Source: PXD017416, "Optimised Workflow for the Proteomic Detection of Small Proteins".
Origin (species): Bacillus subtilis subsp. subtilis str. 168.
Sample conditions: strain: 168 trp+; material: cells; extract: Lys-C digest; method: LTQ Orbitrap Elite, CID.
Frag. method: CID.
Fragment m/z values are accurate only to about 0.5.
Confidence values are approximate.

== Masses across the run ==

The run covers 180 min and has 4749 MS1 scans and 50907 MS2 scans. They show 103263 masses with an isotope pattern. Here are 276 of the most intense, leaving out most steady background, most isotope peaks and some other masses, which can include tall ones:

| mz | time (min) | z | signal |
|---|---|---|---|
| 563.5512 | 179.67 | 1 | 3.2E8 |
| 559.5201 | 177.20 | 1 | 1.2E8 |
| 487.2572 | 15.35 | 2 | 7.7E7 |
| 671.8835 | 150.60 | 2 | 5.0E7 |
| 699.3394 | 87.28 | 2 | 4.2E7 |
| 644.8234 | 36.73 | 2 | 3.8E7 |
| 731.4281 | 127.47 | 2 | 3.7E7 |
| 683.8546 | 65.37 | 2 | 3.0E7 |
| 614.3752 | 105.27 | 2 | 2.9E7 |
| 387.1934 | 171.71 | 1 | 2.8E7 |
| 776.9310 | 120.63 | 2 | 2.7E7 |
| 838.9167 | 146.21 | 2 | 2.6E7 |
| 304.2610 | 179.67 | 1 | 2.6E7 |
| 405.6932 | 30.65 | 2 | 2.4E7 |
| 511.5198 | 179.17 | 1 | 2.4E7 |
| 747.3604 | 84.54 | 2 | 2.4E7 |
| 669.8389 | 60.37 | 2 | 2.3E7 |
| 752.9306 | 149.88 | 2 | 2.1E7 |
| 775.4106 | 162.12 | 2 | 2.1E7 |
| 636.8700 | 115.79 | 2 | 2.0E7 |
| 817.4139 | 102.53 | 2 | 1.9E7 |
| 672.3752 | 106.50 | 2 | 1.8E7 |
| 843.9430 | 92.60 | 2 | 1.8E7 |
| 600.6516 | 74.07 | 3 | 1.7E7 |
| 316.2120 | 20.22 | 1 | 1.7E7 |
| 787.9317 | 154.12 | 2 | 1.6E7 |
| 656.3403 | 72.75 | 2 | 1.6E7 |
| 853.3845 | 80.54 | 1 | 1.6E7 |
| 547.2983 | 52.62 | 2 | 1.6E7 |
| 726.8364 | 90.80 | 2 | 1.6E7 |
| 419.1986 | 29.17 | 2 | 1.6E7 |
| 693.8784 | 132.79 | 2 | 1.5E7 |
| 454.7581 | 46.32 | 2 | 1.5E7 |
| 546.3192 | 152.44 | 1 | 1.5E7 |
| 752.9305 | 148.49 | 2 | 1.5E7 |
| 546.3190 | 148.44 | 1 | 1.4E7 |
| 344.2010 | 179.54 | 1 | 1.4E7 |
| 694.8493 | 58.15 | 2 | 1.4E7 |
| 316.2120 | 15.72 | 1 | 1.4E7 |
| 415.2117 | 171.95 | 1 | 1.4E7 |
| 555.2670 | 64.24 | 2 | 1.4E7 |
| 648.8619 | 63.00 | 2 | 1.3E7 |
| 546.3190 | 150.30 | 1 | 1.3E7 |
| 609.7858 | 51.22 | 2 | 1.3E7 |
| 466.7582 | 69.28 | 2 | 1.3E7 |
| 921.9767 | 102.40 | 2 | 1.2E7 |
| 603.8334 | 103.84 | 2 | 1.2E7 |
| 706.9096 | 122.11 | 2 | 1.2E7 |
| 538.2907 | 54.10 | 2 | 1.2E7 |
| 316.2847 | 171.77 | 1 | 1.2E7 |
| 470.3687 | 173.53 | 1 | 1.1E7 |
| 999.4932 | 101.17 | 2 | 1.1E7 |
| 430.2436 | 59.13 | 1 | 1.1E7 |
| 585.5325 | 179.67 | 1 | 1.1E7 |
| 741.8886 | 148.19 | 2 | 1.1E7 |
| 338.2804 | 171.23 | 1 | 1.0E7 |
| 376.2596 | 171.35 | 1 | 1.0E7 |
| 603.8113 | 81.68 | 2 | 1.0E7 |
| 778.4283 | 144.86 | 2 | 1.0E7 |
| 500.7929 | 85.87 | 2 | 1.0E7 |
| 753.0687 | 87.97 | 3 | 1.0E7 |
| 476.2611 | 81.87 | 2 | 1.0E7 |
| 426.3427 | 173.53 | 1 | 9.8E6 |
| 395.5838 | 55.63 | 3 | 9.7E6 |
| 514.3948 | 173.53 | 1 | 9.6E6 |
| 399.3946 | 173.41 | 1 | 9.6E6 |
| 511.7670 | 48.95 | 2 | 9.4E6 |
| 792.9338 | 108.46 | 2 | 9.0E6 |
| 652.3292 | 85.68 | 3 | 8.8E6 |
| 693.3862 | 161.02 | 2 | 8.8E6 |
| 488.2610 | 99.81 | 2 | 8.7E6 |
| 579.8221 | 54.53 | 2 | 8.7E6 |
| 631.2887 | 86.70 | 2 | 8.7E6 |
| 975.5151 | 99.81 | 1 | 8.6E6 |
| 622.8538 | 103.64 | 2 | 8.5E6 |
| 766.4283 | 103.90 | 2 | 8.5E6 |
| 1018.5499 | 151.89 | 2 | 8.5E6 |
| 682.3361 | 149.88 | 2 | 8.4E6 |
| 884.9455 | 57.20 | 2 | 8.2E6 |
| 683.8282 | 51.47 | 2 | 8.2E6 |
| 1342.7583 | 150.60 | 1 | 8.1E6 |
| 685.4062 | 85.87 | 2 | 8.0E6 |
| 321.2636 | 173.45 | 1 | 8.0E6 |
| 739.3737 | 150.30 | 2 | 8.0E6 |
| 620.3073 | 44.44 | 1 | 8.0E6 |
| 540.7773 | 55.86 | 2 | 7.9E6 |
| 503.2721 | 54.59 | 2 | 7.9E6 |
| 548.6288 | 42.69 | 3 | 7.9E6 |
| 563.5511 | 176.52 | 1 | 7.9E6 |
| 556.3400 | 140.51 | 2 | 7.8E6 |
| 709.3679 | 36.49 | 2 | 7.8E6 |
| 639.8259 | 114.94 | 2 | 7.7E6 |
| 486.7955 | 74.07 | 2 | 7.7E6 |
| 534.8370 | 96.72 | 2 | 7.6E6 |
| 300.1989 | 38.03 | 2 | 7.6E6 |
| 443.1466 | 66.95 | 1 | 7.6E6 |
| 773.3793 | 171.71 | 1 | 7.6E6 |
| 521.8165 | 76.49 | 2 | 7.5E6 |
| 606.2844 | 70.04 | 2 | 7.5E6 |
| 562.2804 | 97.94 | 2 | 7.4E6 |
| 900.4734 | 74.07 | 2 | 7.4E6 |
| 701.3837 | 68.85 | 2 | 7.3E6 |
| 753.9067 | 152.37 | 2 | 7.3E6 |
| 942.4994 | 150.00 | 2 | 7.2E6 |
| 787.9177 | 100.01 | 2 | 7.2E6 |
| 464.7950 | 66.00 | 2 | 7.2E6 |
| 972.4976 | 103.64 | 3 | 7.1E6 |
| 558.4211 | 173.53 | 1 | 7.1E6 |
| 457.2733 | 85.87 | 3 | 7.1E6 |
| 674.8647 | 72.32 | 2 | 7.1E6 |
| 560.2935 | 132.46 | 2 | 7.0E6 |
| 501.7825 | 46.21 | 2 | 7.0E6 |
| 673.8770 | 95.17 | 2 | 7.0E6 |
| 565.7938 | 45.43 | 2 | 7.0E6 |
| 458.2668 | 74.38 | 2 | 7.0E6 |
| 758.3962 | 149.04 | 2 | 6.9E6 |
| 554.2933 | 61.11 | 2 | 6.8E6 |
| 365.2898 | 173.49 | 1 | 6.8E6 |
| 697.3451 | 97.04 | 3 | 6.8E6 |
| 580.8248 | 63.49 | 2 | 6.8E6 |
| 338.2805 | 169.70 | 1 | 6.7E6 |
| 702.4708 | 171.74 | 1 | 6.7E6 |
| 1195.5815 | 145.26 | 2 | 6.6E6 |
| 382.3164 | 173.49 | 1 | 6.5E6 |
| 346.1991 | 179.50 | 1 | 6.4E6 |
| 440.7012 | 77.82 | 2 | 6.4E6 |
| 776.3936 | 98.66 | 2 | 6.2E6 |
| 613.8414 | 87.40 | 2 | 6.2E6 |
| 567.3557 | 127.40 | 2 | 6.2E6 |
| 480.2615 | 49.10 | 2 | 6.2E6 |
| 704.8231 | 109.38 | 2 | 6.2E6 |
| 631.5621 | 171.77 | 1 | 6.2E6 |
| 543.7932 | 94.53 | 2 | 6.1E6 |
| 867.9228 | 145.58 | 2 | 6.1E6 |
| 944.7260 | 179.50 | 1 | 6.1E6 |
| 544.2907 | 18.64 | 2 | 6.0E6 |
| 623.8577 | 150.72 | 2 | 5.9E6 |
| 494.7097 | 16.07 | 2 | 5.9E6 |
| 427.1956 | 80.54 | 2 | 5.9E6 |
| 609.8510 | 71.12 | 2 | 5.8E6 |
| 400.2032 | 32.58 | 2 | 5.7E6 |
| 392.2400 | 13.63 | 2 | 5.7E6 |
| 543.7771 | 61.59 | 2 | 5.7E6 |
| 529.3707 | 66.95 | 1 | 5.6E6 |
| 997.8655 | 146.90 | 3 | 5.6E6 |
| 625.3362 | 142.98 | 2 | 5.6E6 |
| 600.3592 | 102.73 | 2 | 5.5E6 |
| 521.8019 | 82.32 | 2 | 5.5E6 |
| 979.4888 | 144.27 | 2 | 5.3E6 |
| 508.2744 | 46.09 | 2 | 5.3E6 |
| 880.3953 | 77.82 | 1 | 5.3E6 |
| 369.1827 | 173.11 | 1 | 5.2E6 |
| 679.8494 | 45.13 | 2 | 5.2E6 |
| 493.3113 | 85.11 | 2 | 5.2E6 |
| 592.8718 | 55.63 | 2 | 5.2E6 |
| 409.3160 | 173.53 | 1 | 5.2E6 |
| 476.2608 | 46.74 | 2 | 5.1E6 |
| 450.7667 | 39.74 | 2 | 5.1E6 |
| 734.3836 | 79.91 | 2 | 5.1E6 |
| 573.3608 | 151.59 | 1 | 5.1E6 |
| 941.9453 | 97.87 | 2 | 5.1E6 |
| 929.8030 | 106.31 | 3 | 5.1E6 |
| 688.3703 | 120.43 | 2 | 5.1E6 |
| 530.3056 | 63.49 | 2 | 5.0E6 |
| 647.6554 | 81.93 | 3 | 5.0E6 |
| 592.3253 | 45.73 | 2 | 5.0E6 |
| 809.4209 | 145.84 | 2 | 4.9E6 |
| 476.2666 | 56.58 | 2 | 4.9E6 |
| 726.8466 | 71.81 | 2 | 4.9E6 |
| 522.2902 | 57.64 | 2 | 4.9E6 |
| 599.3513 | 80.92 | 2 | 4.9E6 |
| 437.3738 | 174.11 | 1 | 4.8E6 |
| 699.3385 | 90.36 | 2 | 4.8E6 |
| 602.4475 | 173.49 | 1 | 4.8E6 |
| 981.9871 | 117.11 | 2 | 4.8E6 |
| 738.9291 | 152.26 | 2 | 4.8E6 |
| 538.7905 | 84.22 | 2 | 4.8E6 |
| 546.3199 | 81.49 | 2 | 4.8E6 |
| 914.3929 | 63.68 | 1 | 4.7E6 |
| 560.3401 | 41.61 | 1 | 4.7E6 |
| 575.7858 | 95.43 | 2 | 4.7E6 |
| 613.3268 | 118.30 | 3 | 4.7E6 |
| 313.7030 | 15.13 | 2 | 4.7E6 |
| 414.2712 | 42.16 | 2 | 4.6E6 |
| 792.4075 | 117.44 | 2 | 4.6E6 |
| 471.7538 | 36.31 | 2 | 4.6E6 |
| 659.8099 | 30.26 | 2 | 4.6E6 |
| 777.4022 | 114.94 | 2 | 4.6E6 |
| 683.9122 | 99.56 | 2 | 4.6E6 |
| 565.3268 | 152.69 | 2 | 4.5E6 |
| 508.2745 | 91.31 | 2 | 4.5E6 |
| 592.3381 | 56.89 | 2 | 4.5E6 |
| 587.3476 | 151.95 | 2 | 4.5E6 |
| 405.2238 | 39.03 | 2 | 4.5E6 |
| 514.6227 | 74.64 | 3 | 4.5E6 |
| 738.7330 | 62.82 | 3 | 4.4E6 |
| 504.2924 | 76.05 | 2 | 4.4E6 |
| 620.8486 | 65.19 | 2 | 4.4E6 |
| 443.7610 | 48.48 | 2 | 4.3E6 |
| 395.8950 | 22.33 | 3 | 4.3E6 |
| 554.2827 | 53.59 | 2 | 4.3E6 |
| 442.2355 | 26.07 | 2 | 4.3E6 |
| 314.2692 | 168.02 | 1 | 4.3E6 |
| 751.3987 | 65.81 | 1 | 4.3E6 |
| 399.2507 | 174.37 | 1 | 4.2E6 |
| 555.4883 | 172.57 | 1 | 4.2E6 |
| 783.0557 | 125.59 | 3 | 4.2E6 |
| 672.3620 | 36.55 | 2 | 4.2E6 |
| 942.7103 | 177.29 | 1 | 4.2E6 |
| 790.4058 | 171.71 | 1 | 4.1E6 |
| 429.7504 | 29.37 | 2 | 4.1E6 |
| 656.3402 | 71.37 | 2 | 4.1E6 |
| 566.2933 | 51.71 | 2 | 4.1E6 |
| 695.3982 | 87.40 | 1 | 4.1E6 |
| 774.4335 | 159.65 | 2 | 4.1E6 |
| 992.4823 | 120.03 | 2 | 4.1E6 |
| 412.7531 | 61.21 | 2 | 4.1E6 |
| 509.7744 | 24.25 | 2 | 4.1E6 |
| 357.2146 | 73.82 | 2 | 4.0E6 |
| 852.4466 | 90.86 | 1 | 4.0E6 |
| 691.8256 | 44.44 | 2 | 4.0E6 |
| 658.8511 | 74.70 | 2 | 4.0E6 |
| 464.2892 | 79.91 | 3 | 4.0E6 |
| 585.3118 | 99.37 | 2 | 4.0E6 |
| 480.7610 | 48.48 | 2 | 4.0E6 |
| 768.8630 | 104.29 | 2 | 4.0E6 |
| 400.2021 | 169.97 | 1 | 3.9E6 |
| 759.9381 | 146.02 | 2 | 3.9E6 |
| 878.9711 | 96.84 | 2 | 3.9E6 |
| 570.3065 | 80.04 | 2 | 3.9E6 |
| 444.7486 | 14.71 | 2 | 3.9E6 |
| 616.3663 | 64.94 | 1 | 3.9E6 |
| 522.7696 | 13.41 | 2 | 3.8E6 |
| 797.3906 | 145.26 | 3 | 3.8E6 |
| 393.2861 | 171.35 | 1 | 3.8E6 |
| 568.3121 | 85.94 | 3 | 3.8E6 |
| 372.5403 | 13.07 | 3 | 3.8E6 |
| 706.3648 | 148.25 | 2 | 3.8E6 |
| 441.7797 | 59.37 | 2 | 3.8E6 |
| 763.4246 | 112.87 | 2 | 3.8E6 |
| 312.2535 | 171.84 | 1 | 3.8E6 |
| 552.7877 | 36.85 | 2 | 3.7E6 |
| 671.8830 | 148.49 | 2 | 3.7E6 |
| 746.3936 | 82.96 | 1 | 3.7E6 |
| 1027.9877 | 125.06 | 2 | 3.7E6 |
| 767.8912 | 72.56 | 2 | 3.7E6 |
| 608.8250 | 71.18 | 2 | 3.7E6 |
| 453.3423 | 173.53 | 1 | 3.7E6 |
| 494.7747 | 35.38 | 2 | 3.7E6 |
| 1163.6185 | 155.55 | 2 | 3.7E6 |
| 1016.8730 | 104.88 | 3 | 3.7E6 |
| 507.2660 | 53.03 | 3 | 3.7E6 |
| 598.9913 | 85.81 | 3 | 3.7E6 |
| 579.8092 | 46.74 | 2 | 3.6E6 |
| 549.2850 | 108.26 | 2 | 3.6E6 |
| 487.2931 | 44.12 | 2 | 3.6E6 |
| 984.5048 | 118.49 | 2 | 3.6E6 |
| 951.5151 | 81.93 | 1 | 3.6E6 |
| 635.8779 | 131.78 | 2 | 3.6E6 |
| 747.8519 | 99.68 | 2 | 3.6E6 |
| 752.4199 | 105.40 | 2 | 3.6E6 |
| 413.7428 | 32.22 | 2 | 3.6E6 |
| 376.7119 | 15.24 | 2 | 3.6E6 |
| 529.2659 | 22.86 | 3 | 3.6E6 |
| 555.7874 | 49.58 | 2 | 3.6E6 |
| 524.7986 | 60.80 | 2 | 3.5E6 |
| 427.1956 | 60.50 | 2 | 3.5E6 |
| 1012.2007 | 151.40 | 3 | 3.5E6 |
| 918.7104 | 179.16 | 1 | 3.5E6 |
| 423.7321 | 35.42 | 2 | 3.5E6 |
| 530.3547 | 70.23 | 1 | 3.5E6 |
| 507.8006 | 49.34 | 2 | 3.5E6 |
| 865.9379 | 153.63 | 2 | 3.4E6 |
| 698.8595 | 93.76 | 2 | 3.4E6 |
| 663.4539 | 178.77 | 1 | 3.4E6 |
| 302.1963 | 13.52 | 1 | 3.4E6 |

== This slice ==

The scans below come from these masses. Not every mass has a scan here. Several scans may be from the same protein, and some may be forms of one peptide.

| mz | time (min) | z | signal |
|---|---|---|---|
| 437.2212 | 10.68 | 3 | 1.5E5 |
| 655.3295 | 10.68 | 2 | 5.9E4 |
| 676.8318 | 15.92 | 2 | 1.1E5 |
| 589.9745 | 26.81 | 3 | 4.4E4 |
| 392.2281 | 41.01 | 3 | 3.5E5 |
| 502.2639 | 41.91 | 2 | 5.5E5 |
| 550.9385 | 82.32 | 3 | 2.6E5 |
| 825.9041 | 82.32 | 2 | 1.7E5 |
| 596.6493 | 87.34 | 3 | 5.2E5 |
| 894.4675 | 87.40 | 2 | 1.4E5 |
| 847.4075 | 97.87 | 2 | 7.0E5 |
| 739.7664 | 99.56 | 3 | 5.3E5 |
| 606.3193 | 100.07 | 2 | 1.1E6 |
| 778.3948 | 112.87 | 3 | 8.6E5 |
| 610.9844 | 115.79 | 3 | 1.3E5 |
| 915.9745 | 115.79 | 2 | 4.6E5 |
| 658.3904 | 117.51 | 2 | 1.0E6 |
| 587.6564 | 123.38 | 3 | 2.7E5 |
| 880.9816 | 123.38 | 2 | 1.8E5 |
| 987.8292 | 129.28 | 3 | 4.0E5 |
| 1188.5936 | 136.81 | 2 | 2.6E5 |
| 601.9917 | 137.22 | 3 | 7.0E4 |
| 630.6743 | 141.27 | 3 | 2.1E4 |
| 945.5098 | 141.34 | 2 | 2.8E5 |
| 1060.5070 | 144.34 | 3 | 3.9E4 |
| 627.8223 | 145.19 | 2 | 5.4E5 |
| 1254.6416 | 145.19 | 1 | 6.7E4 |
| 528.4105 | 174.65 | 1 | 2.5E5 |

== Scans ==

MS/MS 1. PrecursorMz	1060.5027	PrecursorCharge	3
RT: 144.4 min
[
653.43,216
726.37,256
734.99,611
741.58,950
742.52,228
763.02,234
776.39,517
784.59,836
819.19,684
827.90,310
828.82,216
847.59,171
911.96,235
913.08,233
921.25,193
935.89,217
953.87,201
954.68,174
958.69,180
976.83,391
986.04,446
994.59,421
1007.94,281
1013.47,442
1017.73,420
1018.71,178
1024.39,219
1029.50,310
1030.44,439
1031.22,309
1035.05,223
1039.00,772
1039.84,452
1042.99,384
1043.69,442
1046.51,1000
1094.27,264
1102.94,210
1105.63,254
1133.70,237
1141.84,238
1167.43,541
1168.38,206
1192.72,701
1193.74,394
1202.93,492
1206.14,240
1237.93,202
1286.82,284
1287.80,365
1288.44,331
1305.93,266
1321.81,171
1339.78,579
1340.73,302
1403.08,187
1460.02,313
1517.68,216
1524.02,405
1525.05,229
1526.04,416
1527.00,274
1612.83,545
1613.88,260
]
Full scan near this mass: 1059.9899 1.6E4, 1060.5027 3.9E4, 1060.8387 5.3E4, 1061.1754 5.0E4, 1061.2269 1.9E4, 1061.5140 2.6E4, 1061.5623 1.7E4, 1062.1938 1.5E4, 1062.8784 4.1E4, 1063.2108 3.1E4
Top hit: [Carbamyl]-GVQIEHRNLTNYVSWFSEEAGLTENDK
Probability correct: 35%
Next best: none of these (65%)
Matched peaks:
653.43,b11^2
734.99,b12^2
776.39,y7
784.59,b13^2
827.90,b14^2
847.59,y8
921.25,b15^2
935.89,b24^3
958.69,y9-H2O
976.83,y9
994.59,b16^2 or y25^3
1102.94,b18^2
1105.63,y10
1167.43,b19^2
1192.72,y11
1193.74,y11 isotope
1202.93,b20^2
1287.80,b22^2
1305.93,y22^2 or b11
1321.81,y12-H2O
1339.78,y12
1340.73,y12 isotope
1403.08,b24^2
1460.02,b25^2
1517.68,b26^2
1526.04,y13
1527.00,y13 isotope
1612.83,y14
1613.88,y14 isotope

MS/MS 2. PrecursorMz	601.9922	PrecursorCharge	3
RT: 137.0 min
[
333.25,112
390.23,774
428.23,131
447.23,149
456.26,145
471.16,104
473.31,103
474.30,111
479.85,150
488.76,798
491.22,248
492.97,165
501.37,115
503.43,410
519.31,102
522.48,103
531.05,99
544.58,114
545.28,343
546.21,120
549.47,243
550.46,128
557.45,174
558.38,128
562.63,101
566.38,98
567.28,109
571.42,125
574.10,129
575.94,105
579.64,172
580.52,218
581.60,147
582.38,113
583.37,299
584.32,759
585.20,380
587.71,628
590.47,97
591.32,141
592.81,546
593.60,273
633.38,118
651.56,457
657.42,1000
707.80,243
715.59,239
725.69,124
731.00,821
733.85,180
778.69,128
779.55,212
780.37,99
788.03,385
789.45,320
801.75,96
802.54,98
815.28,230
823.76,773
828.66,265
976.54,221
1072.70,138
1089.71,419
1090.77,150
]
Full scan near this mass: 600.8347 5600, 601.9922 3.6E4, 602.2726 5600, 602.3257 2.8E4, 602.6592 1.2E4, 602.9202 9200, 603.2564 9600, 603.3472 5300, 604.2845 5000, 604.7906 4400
Top hit: [Carbamyl]-DANFESLRLIVLGGEK
Probability correct: 75%
Next best: none of these (25%)
Matched peaks:
333.25,y3
390.23,y4
473.31,b4-H2O
474.30,b4-NH3
479.85,b8-H2O^2
488.76,b8^2
491.22,b4
492.97,y9^2
503.43,y5
545.28,b9^2
549.47,y10^2 or y15^3
651.56,b11^2
657.42,y12^2
715.59,y7
731.00,y13^2
788.03,y14^2
823.76,y15^2
828.66,y8
976.54,b8
1089.71,b9
1090.77,b9 isotope

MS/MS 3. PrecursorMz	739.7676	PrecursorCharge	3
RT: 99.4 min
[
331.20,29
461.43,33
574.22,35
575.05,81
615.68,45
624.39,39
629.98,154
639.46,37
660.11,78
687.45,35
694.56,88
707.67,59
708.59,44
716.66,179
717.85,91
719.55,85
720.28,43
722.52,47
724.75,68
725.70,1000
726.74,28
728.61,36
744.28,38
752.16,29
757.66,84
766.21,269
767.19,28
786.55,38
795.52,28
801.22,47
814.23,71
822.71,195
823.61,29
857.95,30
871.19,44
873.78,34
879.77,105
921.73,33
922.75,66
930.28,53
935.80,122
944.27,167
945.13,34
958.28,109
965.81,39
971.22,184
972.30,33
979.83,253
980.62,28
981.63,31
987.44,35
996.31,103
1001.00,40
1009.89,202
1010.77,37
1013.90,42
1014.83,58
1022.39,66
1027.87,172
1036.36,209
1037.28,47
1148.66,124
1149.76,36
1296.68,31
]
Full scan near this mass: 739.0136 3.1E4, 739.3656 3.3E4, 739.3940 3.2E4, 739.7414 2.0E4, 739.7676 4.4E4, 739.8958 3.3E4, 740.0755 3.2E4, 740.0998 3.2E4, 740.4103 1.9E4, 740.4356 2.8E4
Top hit: [Carbamyl]-RPTIGRPIANAGALVLNEALK
Probability correct: 80%
Next best: none of these (20%)
Matched peaks:
331.20,y3
574.22,y5
624.39,b12^2
629.98,b18^3
660.11,b13^2
687.45,y6
716.66,b14^2
766.21,b15^2
786.55,y7
822.71,b16^2
879.77,b17^2
944.27,b18^2
979.83,b19^2
1009.89,y20^2
1036.36,b20^2

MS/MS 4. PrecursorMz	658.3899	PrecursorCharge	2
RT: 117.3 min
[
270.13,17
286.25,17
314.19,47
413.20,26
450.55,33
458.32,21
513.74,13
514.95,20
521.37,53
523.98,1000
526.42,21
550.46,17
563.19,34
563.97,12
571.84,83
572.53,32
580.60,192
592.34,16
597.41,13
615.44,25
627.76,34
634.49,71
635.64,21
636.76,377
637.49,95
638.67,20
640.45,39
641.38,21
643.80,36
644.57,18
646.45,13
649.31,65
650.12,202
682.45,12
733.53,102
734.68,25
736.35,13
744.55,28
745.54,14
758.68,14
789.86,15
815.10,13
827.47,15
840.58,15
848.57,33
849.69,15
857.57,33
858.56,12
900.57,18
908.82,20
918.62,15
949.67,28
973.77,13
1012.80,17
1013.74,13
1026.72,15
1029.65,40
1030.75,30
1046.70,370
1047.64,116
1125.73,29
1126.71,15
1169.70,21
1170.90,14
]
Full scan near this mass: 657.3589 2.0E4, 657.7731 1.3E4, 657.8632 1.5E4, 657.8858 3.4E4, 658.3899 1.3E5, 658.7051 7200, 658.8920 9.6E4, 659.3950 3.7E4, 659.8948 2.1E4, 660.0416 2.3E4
Top hit: [Carbamyl]-IIPTDVIAFRK
Probability correct: 45%
Next best: [Carbamyl]-IIPTDVLAFRK (45%); none of these (10%)
I/L variants: identical fragment masses.
Matched peaks for the leading candidate:
521.37,y4
523.98,y9^2
580.60,y10^2
634.49,y5
635.64,y5 isotope
733.53,y6
734.68,y6 isotope
949.67,y8
1029.65,y9-NH3
1030.75,y9-NH3 isotope
1046.70,y9
1047.64,y9 isotope
1169.70,b10

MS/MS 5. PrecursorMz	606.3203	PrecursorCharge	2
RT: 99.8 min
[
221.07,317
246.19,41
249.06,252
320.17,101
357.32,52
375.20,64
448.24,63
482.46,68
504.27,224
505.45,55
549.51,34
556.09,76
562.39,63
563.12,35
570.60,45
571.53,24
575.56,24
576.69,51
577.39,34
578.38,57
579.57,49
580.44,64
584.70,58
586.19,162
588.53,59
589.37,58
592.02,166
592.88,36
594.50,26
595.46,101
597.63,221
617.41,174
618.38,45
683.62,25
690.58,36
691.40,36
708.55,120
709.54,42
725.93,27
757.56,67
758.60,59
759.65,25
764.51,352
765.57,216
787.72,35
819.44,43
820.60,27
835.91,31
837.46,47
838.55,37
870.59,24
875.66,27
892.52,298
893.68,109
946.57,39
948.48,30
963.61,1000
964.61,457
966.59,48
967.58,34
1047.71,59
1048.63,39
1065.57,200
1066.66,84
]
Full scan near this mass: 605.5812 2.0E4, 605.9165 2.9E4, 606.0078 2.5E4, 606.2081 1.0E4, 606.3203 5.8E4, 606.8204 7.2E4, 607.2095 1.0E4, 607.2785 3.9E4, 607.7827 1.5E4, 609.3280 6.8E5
Top hit: TFAQFLEEVK
Probability correct: 99%
Matched peaks:
221.07,a2
246.19,y2
249.06,b2
320.17,b3
357.32,y3-H2O
375.20,y3
448.24,b4
504.27,y4
505.45,y4 isotope
577.39,b5-H2O
578.38,b5-NH3
595.46,b5
597.63,parent-H2O^2
617.41,y5
618.38,y5 isotope
691.40,b6-NH3
708.55,b6
709.54,b6 isotope
764.51,y6
765.57,y6 isotope
819.44,b7-H2O
820.60,b7-H2O isotope
837.46,b7
892.52,y7
893.68,y7 isotope
946.57,y8-NH3
948.48,b8-H2O
963.61,y8
964.61,y8 isotope
966.59,b8
967.58,b8 isotope
1065.57,b9
1066.66,b9 isotope

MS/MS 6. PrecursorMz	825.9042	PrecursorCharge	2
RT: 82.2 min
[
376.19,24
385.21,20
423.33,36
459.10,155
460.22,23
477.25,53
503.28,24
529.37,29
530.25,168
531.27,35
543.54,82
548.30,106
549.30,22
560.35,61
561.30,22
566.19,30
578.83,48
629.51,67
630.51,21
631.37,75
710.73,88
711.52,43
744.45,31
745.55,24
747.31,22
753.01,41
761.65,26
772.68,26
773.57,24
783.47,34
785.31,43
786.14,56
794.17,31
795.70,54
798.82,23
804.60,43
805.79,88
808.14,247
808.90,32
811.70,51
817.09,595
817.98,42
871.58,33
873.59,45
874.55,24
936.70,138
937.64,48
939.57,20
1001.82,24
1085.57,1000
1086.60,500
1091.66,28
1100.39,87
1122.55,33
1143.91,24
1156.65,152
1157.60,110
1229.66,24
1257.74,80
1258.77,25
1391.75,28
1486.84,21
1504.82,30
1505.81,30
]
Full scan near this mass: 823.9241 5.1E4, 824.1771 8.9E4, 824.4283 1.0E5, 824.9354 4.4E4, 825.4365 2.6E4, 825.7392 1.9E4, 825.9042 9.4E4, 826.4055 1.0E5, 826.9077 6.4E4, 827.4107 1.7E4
Top hit: ETYTAPDEIAHYIK
Probability correct: 99%
Matched peaks:
376.19,b3-H2O
423.33,y3
477.25,b4-H2O
543.54,y9^2
548.30,b5-H2O
560.35,y4
561.30,y4 isotope
566.19,b5
578.83,y10^2
629.51,y11^2
631.37,y5
710.73,y12^2
744.45,y6
817.09,parent-H2O^2
873.59,y7
874.55,y7 isotope
1085.57,y9
1086.60,y9 isotope
1091.66,b10
1156.65,y10
1157.60,y10 isotope
1257.74,y11
1258.77,y11 isotope
1391.75,b12
1486.84,b13-H2O

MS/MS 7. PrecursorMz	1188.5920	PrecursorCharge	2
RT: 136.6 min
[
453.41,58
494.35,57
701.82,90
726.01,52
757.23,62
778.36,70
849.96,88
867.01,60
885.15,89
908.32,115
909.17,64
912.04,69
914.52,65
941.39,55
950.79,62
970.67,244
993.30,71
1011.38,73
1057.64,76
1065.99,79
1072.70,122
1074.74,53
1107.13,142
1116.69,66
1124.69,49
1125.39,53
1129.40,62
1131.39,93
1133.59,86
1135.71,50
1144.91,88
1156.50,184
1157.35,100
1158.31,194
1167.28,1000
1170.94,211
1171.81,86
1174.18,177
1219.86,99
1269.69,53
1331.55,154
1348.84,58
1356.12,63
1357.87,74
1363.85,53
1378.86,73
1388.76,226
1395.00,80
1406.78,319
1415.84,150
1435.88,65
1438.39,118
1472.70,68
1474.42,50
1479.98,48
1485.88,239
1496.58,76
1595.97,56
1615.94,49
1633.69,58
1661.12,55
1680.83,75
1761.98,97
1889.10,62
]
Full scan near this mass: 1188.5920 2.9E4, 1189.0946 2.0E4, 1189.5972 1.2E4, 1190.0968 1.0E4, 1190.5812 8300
Top hit: [Carbamyl]-TASLQAFEHQSYPLEELIEK
Probability correct: 35%
Next best: none of these (65%)
Matched peaks:
908.32,y15-H2O^2
970.67,y8
1133.59,y9
1156.50,b10
1157.35,b10 isotope
1348.84,y11
1388.76,b12-H2O
1406.78,b12
1485.88,y12
1761.98,y14

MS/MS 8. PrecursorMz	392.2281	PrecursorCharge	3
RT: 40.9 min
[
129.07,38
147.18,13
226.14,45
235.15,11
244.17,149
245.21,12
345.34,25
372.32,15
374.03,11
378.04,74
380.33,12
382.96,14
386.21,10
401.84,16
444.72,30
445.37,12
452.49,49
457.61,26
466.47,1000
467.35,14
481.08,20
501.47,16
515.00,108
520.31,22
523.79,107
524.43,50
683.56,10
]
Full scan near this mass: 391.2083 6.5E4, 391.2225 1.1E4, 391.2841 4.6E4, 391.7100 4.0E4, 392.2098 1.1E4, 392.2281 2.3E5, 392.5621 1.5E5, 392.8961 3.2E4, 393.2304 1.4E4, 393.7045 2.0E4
Top hit: [Carbamyl]-IRGYRIEPK
Probability correct: 80%
Next best: none of these (20%)
Matched peaks:
226.14,y2-H2O
244.17,y2
345.34,b5^2
466.47,b7^2
515.00,b8^2

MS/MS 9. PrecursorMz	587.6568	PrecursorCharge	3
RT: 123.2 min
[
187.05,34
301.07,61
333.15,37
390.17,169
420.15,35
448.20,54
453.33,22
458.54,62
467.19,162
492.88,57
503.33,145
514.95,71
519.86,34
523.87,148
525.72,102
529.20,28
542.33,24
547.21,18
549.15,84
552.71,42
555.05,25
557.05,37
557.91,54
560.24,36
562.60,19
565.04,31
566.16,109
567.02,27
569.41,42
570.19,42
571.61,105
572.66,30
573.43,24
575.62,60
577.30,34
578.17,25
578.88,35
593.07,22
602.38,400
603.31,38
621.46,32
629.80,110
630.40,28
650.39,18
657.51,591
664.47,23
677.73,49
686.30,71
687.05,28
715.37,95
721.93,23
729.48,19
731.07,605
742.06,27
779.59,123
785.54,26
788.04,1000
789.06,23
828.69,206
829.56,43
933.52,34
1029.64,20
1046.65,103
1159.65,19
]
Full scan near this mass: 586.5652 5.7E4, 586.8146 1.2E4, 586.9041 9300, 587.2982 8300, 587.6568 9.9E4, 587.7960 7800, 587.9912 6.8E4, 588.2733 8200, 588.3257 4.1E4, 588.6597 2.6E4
Top hit: DANFESLRLIVLGGEK
Probability correct: 99%
Matched peaks:
187.05,b2
301.07,b3
333.15,y3
390.17,y4
448.20,b4
467.19,b8^2
492.88,y9^2
503.33,y5
523.87,b9^2
525.72,y14^3
549.15,y10^2 or a5
560.24,b5-NH3
571.61,b10-H2O^2
577.30,b5
593.07,y11^2
602.38,y6
603.31,y6 isotope
629.80,b11^2
657.51,y12^2
664.47,b6
715.37,y7
731.07,y13^2
788.04,y14^2
828.69,y8
829.56,y8 isotope
933.52,b8
1046.65,b9
1159.65,b10

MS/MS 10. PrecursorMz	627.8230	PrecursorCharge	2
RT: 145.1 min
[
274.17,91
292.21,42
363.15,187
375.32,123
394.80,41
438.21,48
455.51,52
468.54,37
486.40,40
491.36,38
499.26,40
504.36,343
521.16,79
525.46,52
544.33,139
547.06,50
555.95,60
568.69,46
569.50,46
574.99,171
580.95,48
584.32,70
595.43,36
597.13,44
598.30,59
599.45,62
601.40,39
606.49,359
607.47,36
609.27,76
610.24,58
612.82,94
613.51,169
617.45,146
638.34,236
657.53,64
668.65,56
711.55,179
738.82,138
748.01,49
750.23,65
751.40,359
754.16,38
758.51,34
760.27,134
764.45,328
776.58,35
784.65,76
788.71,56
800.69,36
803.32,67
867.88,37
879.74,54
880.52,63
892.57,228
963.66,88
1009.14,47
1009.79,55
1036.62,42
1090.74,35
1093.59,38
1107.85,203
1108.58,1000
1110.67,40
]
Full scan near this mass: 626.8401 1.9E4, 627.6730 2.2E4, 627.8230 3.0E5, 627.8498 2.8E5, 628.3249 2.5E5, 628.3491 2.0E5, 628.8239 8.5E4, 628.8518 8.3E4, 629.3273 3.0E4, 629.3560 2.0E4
Against scan 5, the neutral mass is about 43.01 Da heavier. Shared peaks include that scan's y3, y4, y5, y6, y7 and y8. Moved by the same mass: scan 5's b2 to 292.21, b3 to 363.15, b4 to 491.36, b5 to 638.34, b6 to 751.40.
Top hit: [Carbamyl]-TFAQFLEEVK
Probability correct: 90%
Matched peaks:
274.17,b2-H2O
292.21,b2
363.15,b3
375.32,y3
486.40,y4-H2O
491.36,b4
504.36,y4
555.95,y9^2
599.45,y5-H2O
617.45,y5
638.34,b5
751.40,b6
764.45,y6
880.52,b7
892.57,y7
963.66,y8
1093.59,y9-NH3
1108.58,b9
1110.67,y9

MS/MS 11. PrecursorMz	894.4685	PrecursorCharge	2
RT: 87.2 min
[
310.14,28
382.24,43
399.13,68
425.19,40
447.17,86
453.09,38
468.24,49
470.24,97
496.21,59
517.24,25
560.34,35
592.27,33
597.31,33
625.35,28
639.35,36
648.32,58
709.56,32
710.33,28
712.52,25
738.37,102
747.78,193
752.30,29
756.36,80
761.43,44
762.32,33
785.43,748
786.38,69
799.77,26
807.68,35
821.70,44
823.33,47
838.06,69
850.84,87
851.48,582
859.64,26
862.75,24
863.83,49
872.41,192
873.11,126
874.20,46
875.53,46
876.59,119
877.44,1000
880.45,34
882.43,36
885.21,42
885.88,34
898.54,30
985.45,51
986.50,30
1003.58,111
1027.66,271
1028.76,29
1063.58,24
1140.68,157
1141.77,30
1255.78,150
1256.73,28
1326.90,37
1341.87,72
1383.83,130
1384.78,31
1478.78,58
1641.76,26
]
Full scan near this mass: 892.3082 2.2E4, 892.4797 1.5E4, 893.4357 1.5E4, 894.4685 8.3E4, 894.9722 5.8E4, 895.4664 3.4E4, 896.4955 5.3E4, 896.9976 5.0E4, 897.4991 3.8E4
Top hit: IYQGADLELPQIHYK
Probability correct: 99%
Matched peaks:
310.14,y2
447.17,y3
560.34,y4
648.32,b6
747.78,y13-H2O^2
756.36,y13^2
761.43,b7
785.43,y6
786.38,y6 isotope
838.06,y14^2
872.41,b8-H2O
898.54,y7
985.45,b9-H2O
1003.58,b9
1027.66,y8
1028.76,y8 isotope
1140.68,y9
1141.77,y9 isotope
1255.78,y10
1256.73,y10 isotope
1326.90,y11
1341.87,b12
1383.83,y12
1384.78,y12 isotope
1478.78,b13
1641.76,b14

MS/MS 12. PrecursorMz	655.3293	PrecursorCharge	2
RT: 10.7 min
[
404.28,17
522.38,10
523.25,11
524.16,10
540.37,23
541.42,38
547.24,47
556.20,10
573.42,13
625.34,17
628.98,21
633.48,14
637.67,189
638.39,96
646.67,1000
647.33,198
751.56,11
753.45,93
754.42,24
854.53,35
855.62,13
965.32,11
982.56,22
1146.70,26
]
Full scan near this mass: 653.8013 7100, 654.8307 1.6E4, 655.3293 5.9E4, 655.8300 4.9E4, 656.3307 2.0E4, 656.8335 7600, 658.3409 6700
Top hit: QAQQTPDHSAVK
Probability correct: 99%
Matched peaks:
404.28,y4
540.37,b5-NH3
541.42,y5
638.39,y6-H2O
646.67,parent-H2O^2
753.45,y7
754.42,y7 isotope
854.53,y8
855.62,y8 isotope
982.56,y9
1146.70,b11-NH3

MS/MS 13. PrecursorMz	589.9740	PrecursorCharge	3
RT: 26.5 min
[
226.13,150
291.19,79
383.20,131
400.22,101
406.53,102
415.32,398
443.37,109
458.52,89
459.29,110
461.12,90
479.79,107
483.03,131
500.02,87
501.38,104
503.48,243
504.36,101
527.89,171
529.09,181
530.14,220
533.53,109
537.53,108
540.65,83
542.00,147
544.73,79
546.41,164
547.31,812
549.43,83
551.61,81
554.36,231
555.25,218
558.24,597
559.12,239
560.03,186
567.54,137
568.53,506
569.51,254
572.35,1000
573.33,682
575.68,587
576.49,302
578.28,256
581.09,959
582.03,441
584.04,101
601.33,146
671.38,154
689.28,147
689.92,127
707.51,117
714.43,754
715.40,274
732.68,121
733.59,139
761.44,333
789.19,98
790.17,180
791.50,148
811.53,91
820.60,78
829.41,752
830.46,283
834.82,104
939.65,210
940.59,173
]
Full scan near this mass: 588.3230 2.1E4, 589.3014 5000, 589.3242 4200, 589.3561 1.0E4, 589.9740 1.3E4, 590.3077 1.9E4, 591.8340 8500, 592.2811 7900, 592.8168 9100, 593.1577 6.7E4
Top hit: no confident match

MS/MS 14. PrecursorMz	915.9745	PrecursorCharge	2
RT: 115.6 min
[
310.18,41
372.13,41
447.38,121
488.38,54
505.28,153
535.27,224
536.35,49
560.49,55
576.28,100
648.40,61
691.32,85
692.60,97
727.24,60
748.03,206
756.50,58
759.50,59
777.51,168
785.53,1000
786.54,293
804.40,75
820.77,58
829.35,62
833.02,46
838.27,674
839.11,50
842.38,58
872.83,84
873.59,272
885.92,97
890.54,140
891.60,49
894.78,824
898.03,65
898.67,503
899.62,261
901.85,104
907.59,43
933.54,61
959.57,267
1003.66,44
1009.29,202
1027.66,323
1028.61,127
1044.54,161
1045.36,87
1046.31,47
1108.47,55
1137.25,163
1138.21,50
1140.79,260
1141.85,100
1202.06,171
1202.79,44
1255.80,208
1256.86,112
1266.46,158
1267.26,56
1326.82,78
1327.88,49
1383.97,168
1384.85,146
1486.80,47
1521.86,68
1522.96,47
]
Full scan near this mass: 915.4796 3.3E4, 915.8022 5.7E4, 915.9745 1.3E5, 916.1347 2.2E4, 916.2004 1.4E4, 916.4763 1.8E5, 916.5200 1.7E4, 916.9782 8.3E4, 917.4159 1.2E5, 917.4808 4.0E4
Compared with scan 11, this peptide measures about 43.01 Da heavier. The peaks in common include that scan's y7, y8, y9, y10, y11, y12, y13^2 and y14^2. Moved by the same mass: scan 11's b6 to 691.32, b7 to 804.40, b12 to 1384.85, b13 to 1521.86.
Top hit: [Carbamyl]-IYQGADLELPQIHYK
Probability correct: 85%
Next best: none of these (15%)
Matched peaks:
310.18,y2
447.38,y3
488.38,b4-NH3
505.28,b4
560.49,y4
576.28,b5
691.32,b6
692.60,y12^2
756.50,y13^2
785.53,y6
804.40,b7
838.27,y14^2
898.67,y7
899.62,y7 isotope
933.54,b8
1027.66,y8
1140.79,y9
1141.85,y9 isotope
1255.80,y10
1256.86,y10 isotope
1326.82,y11
1327.88,y11 isotope
1383.97,y12
1384.85,b12
1521.86,b13
1522.96,b13 isotope

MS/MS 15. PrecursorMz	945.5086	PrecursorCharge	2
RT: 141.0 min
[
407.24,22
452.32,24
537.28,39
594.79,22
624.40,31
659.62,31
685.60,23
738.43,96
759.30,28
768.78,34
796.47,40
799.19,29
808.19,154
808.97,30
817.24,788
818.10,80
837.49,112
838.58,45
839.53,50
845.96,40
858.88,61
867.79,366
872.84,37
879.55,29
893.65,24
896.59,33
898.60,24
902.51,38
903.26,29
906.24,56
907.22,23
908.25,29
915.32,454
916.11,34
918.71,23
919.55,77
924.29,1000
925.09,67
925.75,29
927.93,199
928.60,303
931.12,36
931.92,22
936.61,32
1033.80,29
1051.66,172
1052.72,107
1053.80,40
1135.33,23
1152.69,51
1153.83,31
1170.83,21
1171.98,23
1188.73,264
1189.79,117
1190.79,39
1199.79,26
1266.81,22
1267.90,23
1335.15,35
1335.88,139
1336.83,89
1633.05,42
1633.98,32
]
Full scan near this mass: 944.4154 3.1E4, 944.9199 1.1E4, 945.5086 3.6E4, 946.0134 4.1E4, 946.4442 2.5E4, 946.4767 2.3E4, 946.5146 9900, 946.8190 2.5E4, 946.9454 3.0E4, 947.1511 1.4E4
Top hit: [Carbamyl]-LTPSLFHTIVNTASFAK
Probability correct: 85%
Next best: none of these (15%)
Matched peaks:
452.32,y4
624.40,y6
738.43,y7
808.19,y15-H2O^2
817.24,y15^2
837.49,y8
838.58,y8 isotope
839.53,b7
867.79,y16^2
936.61,parent-H2O^2
1051.66,y10
1052.72,y10 isotope
1152.69,b10
1153.83,b10 isotope
1188.73,y11
1189.79,y11 isotope
1266.81,b11
1335.88,y12
1336.83,y12 isotope
1633.05,y15
1633.98,y15 isotope

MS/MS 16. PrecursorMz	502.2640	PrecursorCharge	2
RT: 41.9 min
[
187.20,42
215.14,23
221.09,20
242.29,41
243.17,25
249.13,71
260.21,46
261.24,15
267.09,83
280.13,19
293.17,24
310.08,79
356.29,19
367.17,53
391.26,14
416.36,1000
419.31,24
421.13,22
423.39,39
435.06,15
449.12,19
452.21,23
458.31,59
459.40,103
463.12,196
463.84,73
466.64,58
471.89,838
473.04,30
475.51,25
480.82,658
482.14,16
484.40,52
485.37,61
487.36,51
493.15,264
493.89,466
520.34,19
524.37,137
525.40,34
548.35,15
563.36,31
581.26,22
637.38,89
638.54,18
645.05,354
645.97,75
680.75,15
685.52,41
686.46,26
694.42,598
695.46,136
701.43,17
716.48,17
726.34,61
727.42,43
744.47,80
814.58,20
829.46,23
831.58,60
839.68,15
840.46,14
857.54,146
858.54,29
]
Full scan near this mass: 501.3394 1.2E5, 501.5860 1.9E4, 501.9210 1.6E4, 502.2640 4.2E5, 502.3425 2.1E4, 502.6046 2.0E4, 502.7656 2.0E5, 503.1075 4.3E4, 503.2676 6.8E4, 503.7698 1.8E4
Top hit: [Carbamyl]-EHGITYIK
Probability correct: 85%
Next best: none of these (15%)
Matched peaks:
242.29,y2-H2O
260.21,y2
310.08,b2
367.17,b3
416.36,y7^2
423.39,y3
493.15,parent-H2O^2
524.37,y4
525.40,y4 isotope
563.36,b5-H2O
581.26,b5
637.38,y5
638.54,y5 isotope
694.42,y6
695.46,y6 isotope
726.34,b6-H2O
744.47,b6
829.46,a7
831.58,y7
857.54,b7
858.54,b7 isotope

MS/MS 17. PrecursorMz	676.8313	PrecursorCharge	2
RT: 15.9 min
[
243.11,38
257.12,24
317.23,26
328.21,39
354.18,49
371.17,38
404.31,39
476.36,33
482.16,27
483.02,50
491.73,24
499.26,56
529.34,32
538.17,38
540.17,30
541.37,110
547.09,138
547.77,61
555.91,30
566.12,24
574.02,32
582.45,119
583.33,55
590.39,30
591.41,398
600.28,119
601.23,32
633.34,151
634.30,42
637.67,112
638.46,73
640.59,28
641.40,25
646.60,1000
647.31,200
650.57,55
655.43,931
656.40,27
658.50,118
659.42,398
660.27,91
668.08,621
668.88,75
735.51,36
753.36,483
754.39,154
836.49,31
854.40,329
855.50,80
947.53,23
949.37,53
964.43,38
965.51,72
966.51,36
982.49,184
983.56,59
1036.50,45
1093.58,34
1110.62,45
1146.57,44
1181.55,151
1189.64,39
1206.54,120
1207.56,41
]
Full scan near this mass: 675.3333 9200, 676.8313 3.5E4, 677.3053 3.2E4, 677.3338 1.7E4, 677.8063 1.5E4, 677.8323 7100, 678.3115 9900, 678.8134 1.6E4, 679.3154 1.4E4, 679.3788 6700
Against scan 12, the neutral mass is about 43.00 Da heavier. Recurring here: scan 12's y4, y5, y7, y8 and y9.
Top hit: [Carbamyl]-QAQQTPDHSAVK
Probability correct: 85%
Next best: none of these (15%)
Matched peaks:
243.11,b2
317.23,y3
354.18,b3-NH3
371.17,b3
404.31,y4
482.16,b4-NH3
491.73,y9^2
499.26,b4
541.37,y5
555.91,y10^2
582.45,y11-H2O^2 or b5-H2O
591.41,y11^2
600.28,b5
601.23,b5 isotope
668.08,parent-H2O^2
753.36,y7
754.39,y7 isotope
836.49,y8-H2O
854.40,y8
855.50,y8 isotope
949.37,b8
964.43,y9-H2O
965.51,y9-NH3
966.51,y9-NH3 isotope
982.49,y9
983.56,y9 isotope
1036.50,b9
1093.58,y10-NH3
1110.62,y10
1181.55,y11
1206.54,b11
1207.56,b11 isotope

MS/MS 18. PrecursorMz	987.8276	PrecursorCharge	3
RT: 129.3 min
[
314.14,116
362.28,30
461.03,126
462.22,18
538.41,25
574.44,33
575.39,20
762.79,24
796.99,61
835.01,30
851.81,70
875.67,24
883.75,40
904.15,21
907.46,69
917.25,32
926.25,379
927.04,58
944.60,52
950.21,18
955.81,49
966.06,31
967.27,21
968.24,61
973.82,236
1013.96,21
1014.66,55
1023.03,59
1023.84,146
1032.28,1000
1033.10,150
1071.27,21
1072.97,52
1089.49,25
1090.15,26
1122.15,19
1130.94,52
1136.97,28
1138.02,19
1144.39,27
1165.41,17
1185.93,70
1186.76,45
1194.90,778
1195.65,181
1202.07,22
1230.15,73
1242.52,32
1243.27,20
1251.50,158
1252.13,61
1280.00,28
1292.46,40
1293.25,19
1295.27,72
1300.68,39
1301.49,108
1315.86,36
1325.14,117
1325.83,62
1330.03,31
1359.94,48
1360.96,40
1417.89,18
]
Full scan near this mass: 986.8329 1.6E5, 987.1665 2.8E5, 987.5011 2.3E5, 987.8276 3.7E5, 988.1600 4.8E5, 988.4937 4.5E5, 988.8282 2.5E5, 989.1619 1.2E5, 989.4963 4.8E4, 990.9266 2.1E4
Top hit: [Carbamyl]-AGAAFLPIDPDTPEERIRYSLEDSGAK
Probability correct: 35%
Next best: none of these (65%)
Matched peaks:
314.14,b4
362.28,y4
461.03,b5
462.22,b5 isotope
574.44,b6
875.67,y15^2
926.25,y16^2
1023.84,y18-NH3^2
1032.28,y18^2
1089.49,y19^2
1194.90,y21^2
1251.50,y22^2
1300.68,b23^2
1325.14,y23^2

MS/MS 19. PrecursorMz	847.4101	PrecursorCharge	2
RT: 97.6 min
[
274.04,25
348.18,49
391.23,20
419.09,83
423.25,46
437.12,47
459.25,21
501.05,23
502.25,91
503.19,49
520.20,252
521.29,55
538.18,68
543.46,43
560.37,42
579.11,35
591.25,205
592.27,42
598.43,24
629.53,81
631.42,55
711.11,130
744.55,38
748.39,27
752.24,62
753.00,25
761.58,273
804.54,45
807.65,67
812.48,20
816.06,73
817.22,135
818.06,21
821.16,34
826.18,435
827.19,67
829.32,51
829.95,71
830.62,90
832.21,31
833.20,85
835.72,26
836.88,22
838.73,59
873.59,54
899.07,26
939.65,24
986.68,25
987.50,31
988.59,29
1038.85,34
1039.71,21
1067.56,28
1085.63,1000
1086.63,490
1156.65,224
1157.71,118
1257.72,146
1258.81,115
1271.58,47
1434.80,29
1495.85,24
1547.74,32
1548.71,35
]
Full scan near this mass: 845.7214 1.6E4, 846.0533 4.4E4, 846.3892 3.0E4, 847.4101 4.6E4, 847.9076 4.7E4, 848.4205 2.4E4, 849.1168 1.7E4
Against scan 6, this peptide measures about 43.01 Da heavier. Recurring here: that scan's y5, y6, y7, y9, y10, y11, y11^2 and y12^2. Shifted by that mass: scan 6's b12 to 1434.80.
Top hit: [Carbamyl]-ETYTAPDEIAHYIK
Probability correct: 85%
Next best: none of these (15%)
Matched peaks:
274.04,b2
419.09,b3-H2O
423.25,y3
437.12,b3
520.20,b4-H2O
538.18,b4
560.37,y4
591.25,b5-H2O
629.53,y11^2
631.42,y5
711.11,y12^2
744.55,y6
761.58,y13^2
873.59,y7
1067.56,y9-H2O
1085.63,y9
1086.63,y9 isotope
1156.65,y10
1157.71,y10 isotope
1257.72,y11
1258.81,y11 isotope
1271.58,b11
1434.80,b12
1547.74,b13
1548.71,b13 isotope

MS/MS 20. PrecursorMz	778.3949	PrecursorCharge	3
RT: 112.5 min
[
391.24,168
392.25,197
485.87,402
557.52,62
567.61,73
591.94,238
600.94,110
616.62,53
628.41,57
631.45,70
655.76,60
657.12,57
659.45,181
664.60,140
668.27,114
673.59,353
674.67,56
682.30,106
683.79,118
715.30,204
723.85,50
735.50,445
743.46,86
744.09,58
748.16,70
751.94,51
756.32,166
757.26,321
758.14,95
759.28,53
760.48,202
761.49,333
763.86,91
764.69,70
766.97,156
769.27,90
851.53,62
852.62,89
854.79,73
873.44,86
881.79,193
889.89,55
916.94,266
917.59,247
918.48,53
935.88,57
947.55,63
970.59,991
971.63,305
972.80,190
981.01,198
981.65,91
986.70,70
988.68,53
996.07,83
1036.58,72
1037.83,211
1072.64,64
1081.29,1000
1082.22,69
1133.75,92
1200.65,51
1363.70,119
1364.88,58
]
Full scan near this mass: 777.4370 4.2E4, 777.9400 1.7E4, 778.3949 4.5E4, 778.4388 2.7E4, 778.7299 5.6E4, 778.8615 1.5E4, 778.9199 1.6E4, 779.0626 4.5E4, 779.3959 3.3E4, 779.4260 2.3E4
Top hit: TASLQAFEHQSYPLEELIEK
Probability correct: 99%
Matched peaks:
485.87,y8^2
557.52,b10^2
567.61,y9^2
591.94,b11-H2O^2
600.94,b11^2
631.45,y5
673.59,b12-H2O^2
682.30,b12^2
743.46,y12^2 or y6-NH3
760.48,y6
873.44,y7
881.79,y14^2
970.59,y8
971.63,y8 isotope
981.01,y16^2
1037.83,y17^2
1081.29,y18^2
1133.75,y9
1200.65,b11
1363.70,b12
1364.88,b12 isotope

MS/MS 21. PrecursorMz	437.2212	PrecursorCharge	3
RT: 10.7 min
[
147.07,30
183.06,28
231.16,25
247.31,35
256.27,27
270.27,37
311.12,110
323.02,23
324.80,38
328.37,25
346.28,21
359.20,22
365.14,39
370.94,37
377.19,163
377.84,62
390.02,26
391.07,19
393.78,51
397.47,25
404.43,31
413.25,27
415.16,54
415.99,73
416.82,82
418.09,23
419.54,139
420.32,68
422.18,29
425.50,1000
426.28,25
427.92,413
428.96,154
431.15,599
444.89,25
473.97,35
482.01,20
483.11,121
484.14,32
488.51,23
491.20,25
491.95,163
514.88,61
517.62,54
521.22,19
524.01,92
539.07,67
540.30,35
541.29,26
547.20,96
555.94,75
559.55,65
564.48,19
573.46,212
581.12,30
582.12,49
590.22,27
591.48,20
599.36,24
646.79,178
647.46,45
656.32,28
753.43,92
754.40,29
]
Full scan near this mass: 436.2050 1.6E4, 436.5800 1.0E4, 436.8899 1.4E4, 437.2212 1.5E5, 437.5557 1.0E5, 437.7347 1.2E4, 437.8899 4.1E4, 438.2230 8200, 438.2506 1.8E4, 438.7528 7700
Top hit: QAQQTPDHSAVK
Probability correct: 99%
Matched peaks:
147.07,y1
311.12,b3-NH3
377.19,y7^2
427.92,y8^2
431.15,parent-H2O^3
491.95,y9^2
524.01,b10-H2O^2
547.20,y10-H2O^2 or y10-NH3^2
573.46,b11-H2O^2
656.32,y6
753.43,y7
754.40,y7 isotope

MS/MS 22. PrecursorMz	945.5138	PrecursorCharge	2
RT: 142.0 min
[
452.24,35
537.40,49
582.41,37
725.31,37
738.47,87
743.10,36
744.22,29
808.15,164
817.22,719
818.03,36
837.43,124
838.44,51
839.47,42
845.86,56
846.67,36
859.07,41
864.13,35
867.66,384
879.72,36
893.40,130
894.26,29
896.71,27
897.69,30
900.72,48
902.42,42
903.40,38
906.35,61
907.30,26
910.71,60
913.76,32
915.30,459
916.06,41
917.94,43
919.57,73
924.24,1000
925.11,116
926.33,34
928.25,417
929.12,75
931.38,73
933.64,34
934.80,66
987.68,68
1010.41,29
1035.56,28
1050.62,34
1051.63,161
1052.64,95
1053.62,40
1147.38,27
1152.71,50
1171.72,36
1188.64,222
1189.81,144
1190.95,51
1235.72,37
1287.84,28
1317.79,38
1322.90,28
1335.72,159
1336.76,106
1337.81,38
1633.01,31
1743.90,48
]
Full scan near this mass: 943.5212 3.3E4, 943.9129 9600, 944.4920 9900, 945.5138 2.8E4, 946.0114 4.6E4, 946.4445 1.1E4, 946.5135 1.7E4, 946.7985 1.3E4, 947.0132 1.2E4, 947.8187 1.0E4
Same precursor as scan 15. Shared peaks include scan 15's y7, y8, y10, y11, y12, y15, y15^2 and y16^2.
Top hit: [Carbamyl]-LTPSLFHTIVNTASFAK
Probability correct: 85%
Next best: none of these (15%)
Matched peaks:
452.24,y4
537.40,b5-H2O
738.47,y7
808.15,y15-H2O^2
817.22,y15^2
837.43,y8
838.44,y8 isotope
839.47,b7
867.66,y16^2
1035.56,b9-H2O
1051.63,y10
1052.64,y10 isotope
1053.62,b9
1152.71,b10
1171.72,y11-NH3
1188.64,y11
1189.81,y11 isotope
1317.79,y12-H2O
1335.72,y12
1336.76,y12 isotope
1633.01,y15
1743.90,b16

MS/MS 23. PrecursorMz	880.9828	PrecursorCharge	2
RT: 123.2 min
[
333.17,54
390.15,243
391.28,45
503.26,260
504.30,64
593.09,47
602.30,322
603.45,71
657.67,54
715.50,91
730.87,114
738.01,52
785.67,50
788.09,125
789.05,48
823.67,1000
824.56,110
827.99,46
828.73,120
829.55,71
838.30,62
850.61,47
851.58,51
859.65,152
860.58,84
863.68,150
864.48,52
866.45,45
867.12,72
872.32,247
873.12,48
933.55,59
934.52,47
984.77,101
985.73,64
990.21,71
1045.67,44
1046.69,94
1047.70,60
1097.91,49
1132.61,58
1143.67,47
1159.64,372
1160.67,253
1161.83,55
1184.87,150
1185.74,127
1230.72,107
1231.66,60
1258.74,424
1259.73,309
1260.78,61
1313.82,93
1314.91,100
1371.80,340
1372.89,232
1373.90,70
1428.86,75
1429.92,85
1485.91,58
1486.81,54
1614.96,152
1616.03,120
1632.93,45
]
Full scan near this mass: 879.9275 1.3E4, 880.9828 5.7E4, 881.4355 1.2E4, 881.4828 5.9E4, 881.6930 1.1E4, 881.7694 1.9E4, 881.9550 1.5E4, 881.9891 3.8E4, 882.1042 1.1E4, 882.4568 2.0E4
The same neutral mass as scan 9, at another charge and at about the same time. Recurring here: that scan's y5, y6, y7, y8, y11^2, y12^2, y13^2 and y14^2.
Top hit: DANFESLRLIVLGGEK
Probability correct: 99%
Matched peaks:
333.17,y3
390.15,y4
391.28,y4 isotope
503.26,y5
504.30,y5 isotope
593.09,y11^2
602.30,y6
603.45,y6 isotope
657.67,y12^2
715.50,y7
730.87,y13^2
788.09,y14^2
823.67,y15^2
828.73,y8
829.55,y8 isotope
872.32,parent-H2O^2
933.55,b8
984.77,y9
985.73,y9 isotope
1046.69,b9
1047.70,b9 isotope
1097.91,y10
1159.64,b10
1160.67,b10 isotope
1184.87,y11
1185.74,y11 isotope
1230.72,a11
1258.74,b11
1259.73,b11 isotope
1313.82,y12
1371.80,b12
1372.89,b12 isotope
1428.86,b13
1485.91,b14
1486.81,b14 isotope
1614.96,b15
1616.03,b15 isotope

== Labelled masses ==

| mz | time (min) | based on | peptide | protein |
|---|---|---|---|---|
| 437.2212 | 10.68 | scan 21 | QAQQTPDHSAVK | srfAB |
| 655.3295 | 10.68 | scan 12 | QAQQTPDHSAVK | srfAB |
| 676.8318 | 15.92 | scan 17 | [Carbamyl]-QAQQTPDHSAVK | srfAB |
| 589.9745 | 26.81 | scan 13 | unknown | - |
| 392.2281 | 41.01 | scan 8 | [Carbamyl]-IRGYRIEPK (uncertain) | srfAB, if the peptide is right |
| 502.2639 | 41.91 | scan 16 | [Carbamyl]-EHGITYIK | srfAB |
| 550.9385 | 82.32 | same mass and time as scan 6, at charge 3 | ETYTAPDEIAHYIK | srfAB |
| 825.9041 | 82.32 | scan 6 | ETYTAPDEIAHYIK | srfAB |
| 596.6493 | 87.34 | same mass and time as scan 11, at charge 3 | IYQGADLELPQIHYK | srfAB |
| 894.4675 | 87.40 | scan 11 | IYQGADLELPQIHYK | srfAB |
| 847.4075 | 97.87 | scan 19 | [Carbamyl]-ETYTAPDEIAHYIK | srfAB |
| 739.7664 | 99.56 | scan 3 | [Carbamyl]-RPTIGRPIANAGALVLNEALK (uncertain) | srfAB, if the peptide is right |
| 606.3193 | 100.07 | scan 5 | TFAQFLEEVK | srfAB |
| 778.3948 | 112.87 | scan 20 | TASLQAFEHQSYPLEELIEK | srfAB |
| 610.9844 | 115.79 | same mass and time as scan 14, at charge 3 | [Carbamyl]-IYQGADLELPQIHYK | srfAB |
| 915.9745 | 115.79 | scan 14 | [Carbamyl]-IYQGADLELPQIHYK | srfAB |
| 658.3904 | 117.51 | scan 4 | [Carbamyl]-IIPTDVIAFRK (I or L uncertain) | srfAB |
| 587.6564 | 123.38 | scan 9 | DANFESLRLIVLGGEK | srfAB |
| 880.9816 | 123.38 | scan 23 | DANFESLRLIVLGGEK | srfAB |
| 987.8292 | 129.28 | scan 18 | [Carbamyl]-AGAAFLPIDPDTPEERIRYSLEDSGAK (only a guess) | srfAB, if the peptide is right |
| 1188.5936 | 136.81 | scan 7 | [Carbamyl]-TASLQAFEHQSYPLEELIEK (only a guess) | srfAB, if the peptide is right |
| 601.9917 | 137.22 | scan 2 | [Carbamyl]-DANFESLRLIVLGGEK (uncertain) | srfAB, if the peptide is right |
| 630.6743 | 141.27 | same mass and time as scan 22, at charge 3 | [Carbamyl]-LTPSLFHTIVNTASFAK | srfAB |
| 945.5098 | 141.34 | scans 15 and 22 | [Carbamyl]-LTPSLFHTIVNTASFAK | srfAB |
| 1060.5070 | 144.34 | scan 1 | [Carbamyl]-GVQIEHRNLTNYVSWFSEEAGLTENDK (only a guess) | srfAB, if the peptide is right |
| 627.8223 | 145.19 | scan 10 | [Carbamyl]-TFAQFLEEVK | srfAB |
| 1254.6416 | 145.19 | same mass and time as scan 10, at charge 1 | [Carbamyl]-TFAQFLEEVK | srfAB |
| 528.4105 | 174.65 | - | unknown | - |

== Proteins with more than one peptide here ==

- Scans 4, 5, 6, 9, 10, 11, 12, 14, 15, 16, 17, 19, 20, 21, 22 and 23: 9 peptides of Surfactin synthase subunit 2 (srfAB, Q04747). These scans cover residues 1201-1215, 1344-1373, 1505-1516 and 1712-1777 of its 3583 residues. Scans 1, 2, 3, 7, 8 and 18 may belong here too.